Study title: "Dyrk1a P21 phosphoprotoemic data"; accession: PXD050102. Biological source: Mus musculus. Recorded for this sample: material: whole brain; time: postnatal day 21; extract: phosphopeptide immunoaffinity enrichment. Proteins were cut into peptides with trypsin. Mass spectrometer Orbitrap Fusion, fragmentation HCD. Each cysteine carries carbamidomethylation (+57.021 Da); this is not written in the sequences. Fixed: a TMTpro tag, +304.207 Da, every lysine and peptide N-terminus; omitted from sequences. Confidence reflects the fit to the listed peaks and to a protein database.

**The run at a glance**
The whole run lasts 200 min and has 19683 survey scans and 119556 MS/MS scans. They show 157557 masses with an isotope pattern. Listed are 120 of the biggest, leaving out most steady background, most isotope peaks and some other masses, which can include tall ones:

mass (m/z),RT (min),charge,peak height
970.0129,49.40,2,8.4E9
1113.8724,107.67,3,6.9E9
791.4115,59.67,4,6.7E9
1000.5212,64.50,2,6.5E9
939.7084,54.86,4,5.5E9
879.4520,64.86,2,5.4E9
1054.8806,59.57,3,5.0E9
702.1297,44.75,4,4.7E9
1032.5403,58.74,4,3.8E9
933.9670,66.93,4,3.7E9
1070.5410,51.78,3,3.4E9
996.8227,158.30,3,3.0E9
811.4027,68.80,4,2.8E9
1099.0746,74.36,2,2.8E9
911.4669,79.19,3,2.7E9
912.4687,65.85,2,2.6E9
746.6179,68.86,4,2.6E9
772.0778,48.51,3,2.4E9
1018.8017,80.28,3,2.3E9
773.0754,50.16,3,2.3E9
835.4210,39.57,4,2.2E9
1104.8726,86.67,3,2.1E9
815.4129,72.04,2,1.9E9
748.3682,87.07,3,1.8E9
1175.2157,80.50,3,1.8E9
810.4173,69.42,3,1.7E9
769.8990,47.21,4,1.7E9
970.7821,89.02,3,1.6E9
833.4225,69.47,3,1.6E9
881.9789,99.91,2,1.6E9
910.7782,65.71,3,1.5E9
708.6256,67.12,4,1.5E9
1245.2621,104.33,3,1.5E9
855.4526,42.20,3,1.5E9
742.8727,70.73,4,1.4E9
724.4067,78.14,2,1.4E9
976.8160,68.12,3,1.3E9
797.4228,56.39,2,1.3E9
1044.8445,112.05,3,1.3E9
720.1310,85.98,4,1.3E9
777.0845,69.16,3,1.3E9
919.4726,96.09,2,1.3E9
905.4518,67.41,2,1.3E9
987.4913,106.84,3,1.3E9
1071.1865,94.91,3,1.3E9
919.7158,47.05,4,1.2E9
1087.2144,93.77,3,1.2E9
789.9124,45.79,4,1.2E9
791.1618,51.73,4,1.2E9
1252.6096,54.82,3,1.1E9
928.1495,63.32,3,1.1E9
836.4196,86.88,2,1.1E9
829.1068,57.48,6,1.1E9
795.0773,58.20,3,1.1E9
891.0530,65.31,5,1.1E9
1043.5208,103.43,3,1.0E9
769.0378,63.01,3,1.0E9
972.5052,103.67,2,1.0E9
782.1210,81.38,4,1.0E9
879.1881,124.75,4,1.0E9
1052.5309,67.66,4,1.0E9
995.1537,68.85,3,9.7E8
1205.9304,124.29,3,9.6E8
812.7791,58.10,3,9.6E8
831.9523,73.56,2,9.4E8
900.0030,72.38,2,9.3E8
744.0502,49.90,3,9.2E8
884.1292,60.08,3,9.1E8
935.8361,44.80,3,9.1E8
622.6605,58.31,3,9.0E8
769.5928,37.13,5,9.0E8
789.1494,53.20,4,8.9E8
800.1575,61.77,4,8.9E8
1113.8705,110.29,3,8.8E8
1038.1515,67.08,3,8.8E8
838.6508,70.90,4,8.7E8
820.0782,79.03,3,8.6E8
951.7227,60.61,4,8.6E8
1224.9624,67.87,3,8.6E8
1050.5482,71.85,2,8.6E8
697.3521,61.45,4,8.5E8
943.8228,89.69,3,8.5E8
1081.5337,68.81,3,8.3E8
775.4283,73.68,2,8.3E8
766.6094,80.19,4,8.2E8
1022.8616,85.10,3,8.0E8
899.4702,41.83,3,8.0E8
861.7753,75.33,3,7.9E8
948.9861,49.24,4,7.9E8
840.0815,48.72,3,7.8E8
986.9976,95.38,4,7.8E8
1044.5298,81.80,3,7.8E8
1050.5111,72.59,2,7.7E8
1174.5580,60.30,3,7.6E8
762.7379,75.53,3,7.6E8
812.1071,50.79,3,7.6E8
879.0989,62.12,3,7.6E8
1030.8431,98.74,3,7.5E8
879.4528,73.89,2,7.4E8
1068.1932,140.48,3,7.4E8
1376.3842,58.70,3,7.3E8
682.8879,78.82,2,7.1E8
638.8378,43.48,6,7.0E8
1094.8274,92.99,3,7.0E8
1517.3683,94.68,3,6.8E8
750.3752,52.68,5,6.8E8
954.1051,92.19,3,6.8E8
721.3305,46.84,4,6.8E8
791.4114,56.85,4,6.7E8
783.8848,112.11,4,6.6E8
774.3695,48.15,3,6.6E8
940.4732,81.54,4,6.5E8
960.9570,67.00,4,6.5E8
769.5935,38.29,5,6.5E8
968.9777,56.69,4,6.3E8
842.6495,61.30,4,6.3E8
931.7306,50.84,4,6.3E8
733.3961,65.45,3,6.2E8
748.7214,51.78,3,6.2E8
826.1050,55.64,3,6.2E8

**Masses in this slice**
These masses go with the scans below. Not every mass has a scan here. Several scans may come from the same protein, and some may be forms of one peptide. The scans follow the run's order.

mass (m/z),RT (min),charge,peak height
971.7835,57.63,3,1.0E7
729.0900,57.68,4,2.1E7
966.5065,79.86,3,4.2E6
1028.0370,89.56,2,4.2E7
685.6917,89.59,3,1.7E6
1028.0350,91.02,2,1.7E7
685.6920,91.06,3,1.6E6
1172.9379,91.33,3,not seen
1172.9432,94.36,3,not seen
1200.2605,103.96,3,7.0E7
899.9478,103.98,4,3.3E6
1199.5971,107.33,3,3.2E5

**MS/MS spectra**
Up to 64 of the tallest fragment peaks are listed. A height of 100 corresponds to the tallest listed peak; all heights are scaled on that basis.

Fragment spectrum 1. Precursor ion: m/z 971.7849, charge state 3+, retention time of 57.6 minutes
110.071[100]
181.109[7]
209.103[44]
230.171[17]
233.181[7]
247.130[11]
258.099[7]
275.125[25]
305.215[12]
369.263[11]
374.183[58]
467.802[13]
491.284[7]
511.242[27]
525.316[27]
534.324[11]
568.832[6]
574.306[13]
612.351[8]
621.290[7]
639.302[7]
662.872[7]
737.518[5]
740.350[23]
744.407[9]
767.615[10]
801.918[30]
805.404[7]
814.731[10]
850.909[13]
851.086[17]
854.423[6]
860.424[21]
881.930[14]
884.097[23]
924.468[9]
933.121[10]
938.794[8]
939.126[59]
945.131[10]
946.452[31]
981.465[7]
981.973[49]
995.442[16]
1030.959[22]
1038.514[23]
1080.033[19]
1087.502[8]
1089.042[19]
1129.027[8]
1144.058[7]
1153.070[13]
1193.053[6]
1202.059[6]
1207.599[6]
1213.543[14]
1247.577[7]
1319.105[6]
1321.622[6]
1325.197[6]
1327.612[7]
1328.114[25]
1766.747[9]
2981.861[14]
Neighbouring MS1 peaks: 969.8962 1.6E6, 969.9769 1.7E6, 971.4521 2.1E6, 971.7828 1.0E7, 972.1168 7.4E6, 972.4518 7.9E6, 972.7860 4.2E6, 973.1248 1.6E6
Peaks accounted for: H immonium = 110.071, internal-HA-CO = 181.109, internal-HA = 209.103, internal-HH-CO = 247.130, internal-HH = 275.125, whole tag = 305.215, b1++ = 369.263, y3 = 374.183, b3-H3PO4++ = 467.802, y4 = 511.242, b4-H3PO4++ = 525.316, b5-H3PO4++ = 568.832, b4++ = 574.306, b6-H3PO4++ = 612.351, y5 = 639.302, b7-H3PO4++ = 662.872, b1 = 737.518, y6 = 740.350, b8-H3PO4++ = 744.407, b9-H3PO4++ = 801.918, b9++ = 850.909, b10-H3PO4++ = 881.930, y8 = 924.468, prec-H3PO4+++ = 939.126, b11-H3PO4++ = 946.452, b12-H3PO4++ = 981.973, b11++ = 995.442, b12++ = 1030.959, b13-H3PO4++ = 1038.514, b13++ = 1087.502, b14-H3PO4++ = 1089.042, b14-H2O++ = 1129.027, b15-H3PO4++ = 1153.070, b15-H2O++ = 1193.053, b15++ = 1202.059, y10 = 1213.543, y15 = 1766.747
Best match: KQS(ph)DSSTYDCEAITQHHAF, high
Source protein: Membrane-associated phosphatidylinositol transfer protein 3 (Pitpnm3, Q3UHE1)

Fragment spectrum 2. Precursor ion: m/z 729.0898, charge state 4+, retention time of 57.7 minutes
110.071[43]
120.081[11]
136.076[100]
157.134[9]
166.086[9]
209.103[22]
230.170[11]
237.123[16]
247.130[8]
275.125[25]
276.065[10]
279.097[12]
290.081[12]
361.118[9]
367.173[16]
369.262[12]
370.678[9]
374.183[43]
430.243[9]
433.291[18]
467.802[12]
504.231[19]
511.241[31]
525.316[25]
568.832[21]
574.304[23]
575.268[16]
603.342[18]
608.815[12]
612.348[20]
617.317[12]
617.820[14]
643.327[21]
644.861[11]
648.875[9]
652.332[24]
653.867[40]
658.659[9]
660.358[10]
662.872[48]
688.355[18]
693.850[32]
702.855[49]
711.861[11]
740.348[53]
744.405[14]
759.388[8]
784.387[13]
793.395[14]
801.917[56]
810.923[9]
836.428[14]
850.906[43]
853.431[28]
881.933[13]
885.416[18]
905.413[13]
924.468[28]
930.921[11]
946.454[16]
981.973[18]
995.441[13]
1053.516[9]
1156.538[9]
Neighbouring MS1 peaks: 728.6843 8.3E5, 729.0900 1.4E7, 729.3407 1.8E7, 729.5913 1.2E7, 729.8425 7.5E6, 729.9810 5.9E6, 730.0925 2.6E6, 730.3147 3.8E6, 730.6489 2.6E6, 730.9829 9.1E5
Same neutral mass as scan 1, at another charge and at about the same time. Shared peaks include scan 1's b1++, b4++, b9++, b11++, y3, y4, y6 and y8.
Peaks accounted for: H immonium = 110.071, F immonium = 120.081, Y immonium = 136.076, y1 = 166.086, internal-HA = 209.103, y2 = 237.123, internal-HH-CO = 247.130, internal-HH = 275.125, internal-DC = 276.065, internal-YD = 279.097, internal-CE = 290.081, internal-CEA = 361.118, internal-TQH = 367.173, b1++ = 369.262, y6++ = 370.678, y3 = 374.183, b2++ = 433.291, b3-H3PO4++ = 467.802, internal-TQHH = 504.231, y4 = 511.241, b4-H3PO4++ = 525.316, b5-H3PO4++ = 568.832, b4++ = 574.304, b5-H2O++ = 608.815, b6-H3PO4++ = 612.348, b5++ = 617.820, b6-H2O++ = 652.332, b7-H3PO4++ = 662.872, b7-H2O++ = 702.855, b7++ = 711.861, y6 = 740.348, b8-H3PO4++ = 744.405, b8-H2O++ = 784.387, b8++ = 793.395, b9-H3PO4++ = 801.917, b9++ = 850.906, y7 = 853.431, b10-H3PO4++ = 881.933, y8 = 924.468, b10++ = 930.921, b11-H3PO4++ = 946.454, b12-H3PO4++ = 981.973, b11++ = 995.441, y9 = 1053.516
Best match: KQS(ph)DSSTYDCEAITQHHAF, high
Source protein: Membrane-associated phosphatidylinositol transfer protein 3 (Pitpnm3, Q3UHE1)

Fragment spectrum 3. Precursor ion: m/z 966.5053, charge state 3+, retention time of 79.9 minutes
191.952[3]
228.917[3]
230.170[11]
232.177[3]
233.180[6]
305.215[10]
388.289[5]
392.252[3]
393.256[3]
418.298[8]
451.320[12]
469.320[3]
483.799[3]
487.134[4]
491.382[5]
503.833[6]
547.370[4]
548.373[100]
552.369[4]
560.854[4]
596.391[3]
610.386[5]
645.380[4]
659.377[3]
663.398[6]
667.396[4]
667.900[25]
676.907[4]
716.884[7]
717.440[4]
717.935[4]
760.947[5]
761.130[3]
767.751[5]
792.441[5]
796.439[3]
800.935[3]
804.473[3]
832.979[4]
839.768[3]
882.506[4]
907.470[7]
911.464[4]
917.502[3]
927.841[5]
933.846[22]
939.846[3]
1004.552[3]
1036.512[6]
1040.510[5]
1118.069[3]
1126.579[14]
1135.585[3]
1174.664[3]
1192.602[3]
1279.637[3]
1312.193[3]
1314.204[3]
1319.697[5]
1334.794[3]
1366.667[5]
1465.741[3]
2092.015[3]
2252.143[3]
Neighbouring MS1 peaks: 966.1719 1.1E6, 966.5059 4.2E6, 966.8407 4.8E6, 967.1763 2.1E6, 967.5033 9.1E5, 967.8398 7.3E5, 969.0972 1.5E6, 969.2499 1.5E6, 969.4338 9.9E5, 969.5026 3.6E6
Peaks accounted for: whole tag = 305.215, b1 = 418.298, y1 = 451.320, b3++ = 469.320, b4-H3PO4++ = 503.833, y2 = 548.373, b5-H3PO4++ = 560.854, b6-H3PO4++ = 610.386, b6++ = 659.377, y3 = 663.398, b7-H3PO4++ = 667.900, b7++ = 716.884, b8-H3PO4++ = 717.440, b8-H3PO4++ isotope = 717.935, b9-H3PO4++ = 760.947, y4 = 792.441, b9-H2O++ = 800.935, b10-H3PO4++ = 804.473, b11-H3PO4++ = 832.979, b12-H3PO4++ = 882.506, y5 = 907.470, prec-H3PO4+++ = 933.846, b14-H3PO4++ = 1004.552, y6 = 1036.512, b16-H3PO4++ = 1126.579, y7 = 1135.585, y8 = 1192.602, y9 = 1279.637, b7-H3PO4 = 1334.794, y10 = 1366.667, y11 = 1465.741, b16-H3PO4 = 2252.143
Best match: LSKS(ph)NVDVSSGVEDEDPK, fairly high or LS(ph)KSNVDVSSGVEDEDPK, very low
Source protein: Membrane-associated phosphatidylinositol transfer protein 3 (Pitpnm3, Q3UHE1)

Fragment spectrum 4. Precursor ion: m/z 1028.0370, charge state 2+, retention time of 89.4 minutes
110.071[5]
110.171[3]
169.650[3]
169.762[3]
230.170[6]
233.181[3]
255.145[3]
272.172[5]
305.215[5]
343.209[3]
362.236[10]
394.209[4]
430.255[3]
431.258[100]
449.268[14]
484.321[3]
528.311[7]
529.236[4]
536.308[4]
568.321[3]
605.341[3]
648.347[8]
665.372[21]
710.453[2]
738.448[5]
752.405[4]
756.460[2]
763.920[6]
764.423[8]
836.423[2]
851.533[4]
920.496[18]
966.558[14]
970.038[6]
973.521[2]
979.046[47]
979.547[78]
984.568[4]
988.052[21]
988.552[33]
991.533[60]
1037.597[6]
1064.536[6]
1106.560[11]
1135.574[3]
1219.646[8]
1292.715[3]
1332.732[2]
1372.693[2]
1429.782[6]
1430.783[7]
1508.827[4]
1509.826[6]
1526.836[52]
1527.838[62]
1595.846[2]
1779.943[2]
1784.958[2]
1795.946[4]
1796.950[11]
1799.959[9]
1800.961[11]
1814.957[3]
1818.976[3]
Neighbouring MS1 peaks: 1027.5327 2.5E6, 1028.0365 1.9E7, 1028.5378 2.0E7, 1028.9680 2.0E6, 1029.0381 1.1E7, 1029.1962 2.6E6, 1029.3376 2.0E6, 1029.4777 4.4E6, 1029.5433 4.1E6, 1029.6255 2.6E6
Peaks accounted for: y2-NH3 = 255.145, y2 = 272.172, whole tag = 305.215, y3 = 343.209, b1 = 362.236, internal-PPQA = 394.209, b2-H3PO4 = 431.258, b3-H3PO4 = 528.311, b2 = 529.236, internal-PPLLD = 536.308, y5 = 568.321, y6-NH3 = 648.347, y6 = 665.372, b5-H3PO4 = 738.448, y7 = 752.405, y15++ = 763.920, y15++ isotope = 764.423, b5 = 836.423, b6-H3PO4 = 851.533, y9 = 920.496, b7-H3PO4 = 966.558, y10-H2O = 973.521, prec-H3PO4++ = 979.046, prec-H3PO4++ isotope = 979.547, y10 = 991.533, b8-H3PO4 = 1037.597, b7 = 1064.536, y11 = 1106.560, b8 = 1135.574, y12 = 1219.646, b11-H3PO4 = 1292.715, y13 = 1332.732, b11-H2O = 1372.693, y14 = 1429.782, y14 isotope = 1430.783, y15-H2O = 1508.827, y15-H2O isotope = 1509.826, y15 = 1526.836, y15 isotope = 1527.838, y16-H3PO4 = 1595.846
Best match: GS(ph)PPLLDAPASPPQAPR, high
Source protein: Membrane-associated phosphatidylinositol transfer protein 3 (Pitpnm3, Q3UHE1)

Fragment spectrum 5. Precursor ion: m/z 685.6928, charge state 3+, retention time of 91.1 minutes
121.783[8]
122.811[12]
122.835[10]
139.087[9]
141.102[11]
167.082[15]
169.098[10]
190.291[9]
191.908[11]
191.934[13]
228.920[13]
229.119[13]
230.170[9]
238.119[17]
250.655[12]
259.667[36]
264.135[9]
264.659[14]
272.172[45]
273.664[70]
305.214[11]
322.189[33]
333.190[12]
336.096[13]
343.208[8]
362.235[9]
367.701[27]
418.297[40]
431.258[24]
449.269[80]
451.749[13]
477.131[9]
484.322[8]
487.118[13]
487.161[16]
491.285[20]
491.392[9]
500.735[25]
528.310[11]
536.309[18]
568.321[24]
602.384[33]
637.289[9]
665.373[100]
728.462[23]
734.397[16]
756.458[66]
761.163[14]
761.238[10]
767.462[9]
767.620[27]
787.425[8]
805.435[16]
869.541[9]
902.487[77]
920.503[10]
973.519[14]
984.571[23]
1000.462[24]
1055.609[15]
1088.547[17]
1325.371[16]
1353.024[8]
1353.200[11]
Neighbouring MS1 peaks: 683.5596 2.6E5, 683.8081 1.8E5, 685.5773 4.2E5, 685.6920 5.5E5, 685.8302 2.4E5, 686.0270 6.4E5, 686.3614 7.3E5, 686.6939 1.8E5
The same neutral mass as scan 4, in a different charge state, but 2 min later. A modification may sit on another residue here, which would move the fragments between the two sites. Recurring here: that scan's b1, y2, y3, y5 and y6.
Peaks accounted for: internal-AP-CO = 141.102, internal-AP = 169.098, internal-LD = 229.119, y2 = 272.172, whole tag = 305.214, y6++ = 333.190, internal-PAS(ph) = 336.096, y3 = 343.208, b1 = 362.235, y7-H3PO4++ = 367.701, b2-H2O = 431.258, b2 = 449.269, y9-H3PO4++ = 451.749, y9++ = 500.735, b3-H2O = 528.310, internal-PPLLD = 536.309, y5 = 568.321, y6 = 665.373, a5 = 728.462, y7-H3PO4 = 734.397, b5 = 756.458, y8-H3PO4 = 805.435, b6 = 869.541, y9-H3PO4 = 902.487, y10-H3PO4 = 973.519, b7 = 984.571, y9 = 1000.462, b8 = 1055.609, y11-H3PO4 = 1088.547
Best match: GSPPLLDAPAS(ph)PPQAPR, high
Source protein: Membrane-associated phosphatidylinositol transfer protein 3 (Pitpnm3, Q3UHE1)

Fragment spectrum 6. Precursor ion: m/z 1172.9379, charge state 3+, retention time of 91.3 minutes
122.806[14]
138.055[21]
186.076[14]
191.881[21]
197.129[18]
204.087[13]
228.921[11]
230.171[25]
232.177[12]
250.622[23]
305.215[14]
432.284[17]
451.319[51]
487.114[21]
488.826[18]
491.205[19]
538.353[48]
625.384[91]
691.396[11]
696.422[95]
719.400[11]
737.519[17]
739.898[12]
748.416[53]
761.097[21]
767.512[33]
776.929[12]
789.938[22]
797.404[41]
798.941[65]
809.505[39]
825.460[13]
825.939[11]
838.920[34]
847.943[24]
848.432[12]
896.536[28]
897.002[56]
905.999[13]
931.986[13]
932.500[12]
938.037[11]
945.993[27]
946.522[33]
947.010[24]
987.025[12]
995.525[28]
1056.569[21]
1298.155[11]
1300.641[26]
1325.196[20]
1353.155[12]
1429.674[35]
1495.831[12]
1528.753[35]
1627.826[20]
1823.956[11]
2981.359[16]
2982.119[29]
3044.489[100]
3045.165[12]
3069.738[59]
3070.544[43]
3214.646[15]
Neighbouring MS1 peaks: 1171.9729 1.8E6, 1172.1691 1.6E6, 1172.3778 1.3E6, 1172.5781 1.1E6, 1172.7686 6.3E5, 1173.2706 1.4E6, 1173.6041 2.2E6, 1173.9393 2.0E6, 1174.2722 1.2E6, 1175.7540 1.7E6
Peaks accounted for: whole tag = 305.215, b3-H3PO4++ = 432.284, y1 = 451.319, b4-H3PO4++ = 488.826, y2 = 538.353, y3 = 625.384, y4 = 696.422, b1 = 737.519, y5 = 809.505, b10-NH3++ = 838.920, y6 = 896.536, y7 = 1056.569, y9 = 1300.641, y10 = 1429.674, y11 = 1528.753, y12 = 1627.826, y14 = 1823.956
Best match: KGS(ph)ISSTQDTPVVVEEDCSLASSK, fairly high
Source protein: Membrane-associated phosphatidylinositol transfer protein 3 (Pitpnm3, Q3UHE1)

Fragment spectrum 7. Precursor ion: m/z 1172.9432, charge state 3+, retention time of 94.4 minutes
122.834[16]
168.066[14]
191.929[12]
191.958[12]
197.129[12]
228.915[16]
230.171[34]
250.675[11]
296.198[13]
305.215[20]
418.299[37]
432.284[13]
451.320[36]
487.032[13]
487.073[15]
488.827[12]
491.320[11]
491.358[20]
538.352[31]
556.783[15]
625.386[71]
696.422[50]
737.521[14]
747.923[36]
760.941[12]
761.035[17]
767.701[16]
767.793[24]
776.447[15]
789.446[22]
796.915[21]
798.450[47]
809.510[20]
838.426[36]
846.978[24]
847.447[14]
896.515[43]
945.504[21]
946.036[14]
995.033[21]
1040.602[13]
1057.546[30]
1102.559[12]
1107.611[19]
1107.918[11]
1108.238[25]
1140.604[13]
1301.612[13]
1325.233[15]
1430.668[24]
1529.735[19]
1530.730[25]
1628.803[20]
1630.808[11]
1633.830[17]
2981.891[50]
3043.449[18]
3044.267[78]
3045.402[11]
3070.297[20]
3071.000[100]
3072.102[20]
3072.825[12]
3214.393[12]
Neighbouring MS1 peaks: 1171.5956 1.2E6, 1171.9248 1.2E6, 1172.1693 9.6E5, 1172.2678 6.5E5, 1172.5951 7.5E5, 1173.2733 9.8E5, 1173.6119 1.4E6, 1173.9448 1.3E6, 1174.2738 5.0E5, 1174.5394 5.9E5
Same precursor as scan 6, but 3 min later. The peaks in common include scan 6's b1, y1, y2, y3, y4 and y5.
Peaks accounted for: internal-PVV = 296.198, whole tag = 305.215, b3-H3PO4++ = 432.284, y1 = 451.320, b4-H3PO4++ = 488.827, y2 = 538.352, y3 = 625.386, y4 = 696.422, b1 = 737.521, b9-H3PO4++ = 747.923, b9++ = 796.915, b10-H3PO4++ = 798.450, y5 = 809.510, b10-H2O++ = 838.426, b11-H3PO4++ = 846.978, b10++ = 847.447, b12-H3PO4++ = 896.515, b12++ = 945.504, b13-H3PO4++ = 946.036, b13++ = 995.033
Best match: KGS(ph)ISSTQDTPVVVEEDCSLASSK, high
Source protein: Membrane-associated phosphatidylinositol transfer protein 3 (Pitpnm3, Q3UHE1)

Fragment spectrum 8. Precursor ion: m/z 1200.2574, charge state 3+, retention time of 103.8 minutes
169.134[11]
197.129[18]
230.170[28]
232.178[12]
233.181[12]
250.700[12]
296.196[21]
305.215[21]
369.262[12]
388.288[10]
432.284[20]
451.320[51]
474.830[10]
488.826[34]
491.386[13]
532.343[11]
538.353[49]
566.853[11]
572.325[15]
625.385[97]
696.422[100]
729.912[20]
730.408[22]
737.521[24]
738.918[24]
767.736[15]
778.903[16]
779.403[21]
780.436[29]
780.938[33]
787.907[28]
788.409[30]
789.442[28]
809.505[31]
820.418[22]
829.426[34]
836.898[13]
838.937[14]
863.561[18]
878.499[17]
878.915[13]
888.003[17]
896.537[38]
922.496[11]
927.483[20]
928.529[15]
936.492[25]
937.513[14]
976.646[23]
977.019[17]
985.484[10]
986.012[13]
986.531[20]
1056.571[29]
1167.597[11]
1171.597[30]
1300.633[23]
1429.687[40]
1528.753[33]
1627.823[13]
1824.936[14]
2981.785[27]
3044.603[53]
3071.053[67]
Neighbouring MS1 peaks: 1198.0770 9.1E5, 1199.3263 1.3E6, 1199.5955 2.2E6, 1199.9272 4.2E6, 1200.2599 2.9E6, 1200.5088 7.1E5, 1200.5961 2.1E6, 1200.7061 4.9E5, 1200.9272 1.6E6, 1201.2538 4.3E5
Peaks accounted for: internal-PV-CO = 169.134, internal-PV = 197.129, internal-PVV = 296.196, whole tag = 305.215, b1++ = 369.262, b3-H3PO4++ = 432.284, y1 = 451.320, b4-H3PO4++ = 488.826, b5-H3PO4++ = 532.343, y2 = 538.353, b5-H2O++ = 572.325, y3 = 625.385, y4 = 696.422, b1 = 737.521, b9-H3PO4++ = 787.907, b9-H3PO4++ isotope = 788.409, y5 = 809.505, b9++ = 836.898, b3-H3PO4 = 863.561, b10-NH3++ = 878.915, y6 = 896.537, b12-H3PO4++ = 936.492, b4-H3PO4 = 976.646, b12++ = 985.484, y7 = 1056.571, y8 = 1171.597, y9 = 1300.633, b7 = 1429.687, y11 = 1528.753, y12 = 1627.823
Best match: KGS(ph)ISS(ph)TQDTPVVVEEDCSLASSK via the M+2 peak, low or KGS(ph)ISST(ph)QDTPVVVEEDCSLASSK via the M+2 peak, very low or KGS(ph)IS(ph)STQDTPVVVEEDCSLASSK via the M+2 peak, very low
Source protein: Membrane-associated phosphatidylinositol transfer protein 3 (Pitpnm3, Q3UHE1)

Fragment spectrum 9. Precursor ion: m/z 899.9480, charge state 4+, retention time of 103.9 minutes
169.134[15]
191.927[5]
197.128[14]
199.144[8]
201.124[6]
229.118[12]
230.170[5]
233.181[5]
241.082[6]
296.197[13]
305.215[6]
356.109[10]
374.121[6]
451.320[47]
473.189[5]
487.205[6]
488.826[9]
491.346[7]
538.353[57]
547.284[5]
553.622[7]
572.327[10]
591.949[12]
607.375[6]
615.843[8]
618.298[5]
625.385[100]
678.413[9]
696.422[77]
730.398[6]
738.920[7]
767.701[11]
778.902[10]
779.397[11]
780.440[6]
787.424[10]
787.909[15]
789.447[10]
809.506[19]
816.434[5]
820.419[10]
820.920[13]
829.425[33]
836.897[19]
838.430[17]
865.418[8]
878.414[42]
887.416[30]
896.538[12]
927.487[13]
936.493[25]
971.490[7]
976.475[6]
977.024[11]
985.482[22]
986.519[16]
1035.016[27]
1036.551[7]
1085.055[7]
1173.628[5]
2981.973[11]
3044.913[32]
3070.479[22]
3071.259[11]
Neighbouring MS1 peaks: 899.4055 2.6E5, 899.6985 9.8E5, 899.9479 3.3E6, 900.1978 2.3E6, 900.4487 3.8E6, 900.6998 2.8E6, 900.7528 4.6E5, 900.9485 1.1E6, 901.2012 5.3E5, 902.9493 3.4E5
Compared with scan 7, the neutral mass is about 79.96 Da heavier. Recurring here: that scan's y1, y2, y3, y4 and y5. Shifted by that mass, divided by the ion's charge: scan 7's b9++ to 836.897, b10++ to 887.416, b12++ to 985.482, b13++ to 1035.016.
Peaks accounted for: internal-PV-CO = 169.134, internal-PV = 197.128, internal-VV = 199.144, internal-SL = 201.124, internal-VE = 229.118, internal-PVV = 296.197, whole tag = 305.215, internal-EED-H2O = 356.109, internal-EED = 374.121, y1 = 451.320, internal-VEED = 473.189, b4-H3PO4++ = 488.826, y2 = 538.353, b5-H3PO4++ = 572.327, y3-H2O = 607.375, b6-H3PO4++ = 615.843, y3 = 625.385, y4-H2O = 678.413, y4 = 696.422, b8-H3PO4++ = 730.398, b9-H3PO4++ = 787.909, y5 = 809.506, b9++ = 836.897, b10-H3PO4++ = 838.430, b10-H2O++ = 878.414, b10++ = 887.416, y6 = 896.538, b12-H3PO4++ = 936.493, b12-H2O++ = 976.475, b12++ = 985.482, b13++ = 1035.016
Best match: KGS(ph)IS(ph)STQDTPVVVEEDCSLASSK, fairly high or KGS(ph)ISS(ph)TQDTPVVVEEDCSLASSK, very low
Source protein: Membrane-associated phosphatidylinositol transfer protein 3 (Pitpnm3, Q3UHE1)

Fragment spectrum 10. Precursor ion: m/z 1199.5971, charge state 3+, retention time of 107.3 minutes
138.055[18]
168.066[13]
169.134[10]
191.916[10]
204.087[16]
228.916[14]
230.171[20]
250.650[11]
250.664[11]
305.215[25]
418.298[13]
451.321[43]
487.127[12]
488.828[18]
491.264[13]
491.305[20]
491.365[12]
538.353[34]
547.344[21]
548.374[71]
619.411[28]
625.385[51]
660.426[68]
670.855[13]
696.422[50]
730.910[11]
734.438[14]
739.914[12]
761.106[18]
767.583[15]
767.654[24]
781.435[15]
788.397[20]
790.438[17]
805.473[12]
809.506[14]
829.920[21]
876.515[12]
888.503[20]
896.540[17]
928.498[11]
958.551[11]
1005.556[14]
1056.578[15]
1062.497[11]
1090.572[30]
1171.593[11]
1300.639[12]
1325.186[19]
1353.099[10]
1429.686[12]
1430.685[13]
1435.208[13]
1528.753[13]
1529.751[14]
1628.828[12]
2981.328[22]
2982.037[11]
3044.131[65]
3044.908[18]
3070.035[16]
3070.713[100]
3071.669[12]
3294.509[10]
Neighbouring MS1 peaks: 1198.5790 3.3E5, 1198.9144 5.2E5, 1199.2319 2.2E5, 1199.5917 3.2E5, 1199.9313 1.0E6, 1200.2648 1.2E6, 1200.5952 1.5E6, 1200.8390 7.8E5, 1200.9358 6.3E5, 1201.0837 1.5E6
Peaks accounted for: whole tag = 305.215, y1 = 451.321, b4-H3PO4++ = 488.828, y2 = 538.353, y3 = 625.385, y4 = 696.422, b9-NH3++ = 788.397, y5 = 809.506, y6 = 896.540, y7 = 1056.578, y8 = 1171.593, y9 = 1300.639, y10 = 1429.686, y10 isotope = 1430.685, y11 = 1528.753, y11 isotope = 1529.751
Best match: KGS(ph)ISSTQDT(ph)PVVVEEDCSLASSK, very low or KGS(ph)ISS(ph)TQDTPVVVEEDCSLASSK, very low or KGS(ph)IS(ph)STQDTPVVVEEDCSLASSK, very low or KGS(ph)ISST(ph)QDTPVVVEEDCSLASSK, very low
Source protein: Membrane-associated phosphatidylinositol transfer protein 3 (Pitpnm3, Q3UHE1), if the peptide is right

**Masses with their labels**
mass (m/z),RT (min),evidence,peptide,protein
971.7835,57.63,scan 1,KQS(ph)DSSTYDCEAITQHHAF,Pitpnm3
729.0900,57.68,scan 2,KQS(ph)DSSTYDCEAITQHHAF,Pitpnm3
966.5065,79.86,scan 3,LSKS(ph)NVDVSSGVEDEDPK (site uncertain),Pitpnm3
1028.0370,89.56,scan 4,GS(ph)PPLLDAPASPPQAPR,Pitpnm3
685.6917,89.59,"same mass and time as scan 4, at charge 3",GS(ph)PPLLDAPASPPQAPR,Pitpnm3
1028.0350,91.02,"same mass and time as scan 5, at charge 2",GSPPLLDAPAS(ph)PPQAPR,Pitpnm3
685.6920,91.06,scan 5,GSPPLLDAPAS(ph)PPQAPR,Pitpnm3
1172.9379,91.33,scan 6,KGS(ph)ISSTQDTPVVVEEDCSLASSK,Pitpnm3
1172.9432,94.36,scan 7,KGS(ph)ISSTQDTPVVVEEDCSLASSK,Pitpnm3
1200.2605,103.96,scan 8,KGS(ph)ISS(ph)TQDTPVVVEEDCSLASSK via the M+2 peak (site uncertain),Pitpnm3
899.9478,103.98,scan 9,KGS(ph)IS(ph)STQDTPVVVEEDCSLASSK (site uncertain),Pitpnm3
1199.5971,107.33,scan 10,KGS(ph)ISSTQDT(ph)PVVVEEDCSLASSK (only a guess),"Pitpnm3, if the peptide is right"

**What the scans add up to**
- Scans 1, 2, 3, 4, 5, 6, 7, 8 and 9: 4 peptides of Membrane-associated phosphatidylinositol transfer protein 3 (Pitpnm3, Q3UHE1). These scans cover residues 293-316, 318-335, 341-359 and 494-510 of its 974 residues. Scan 10 may belong here too.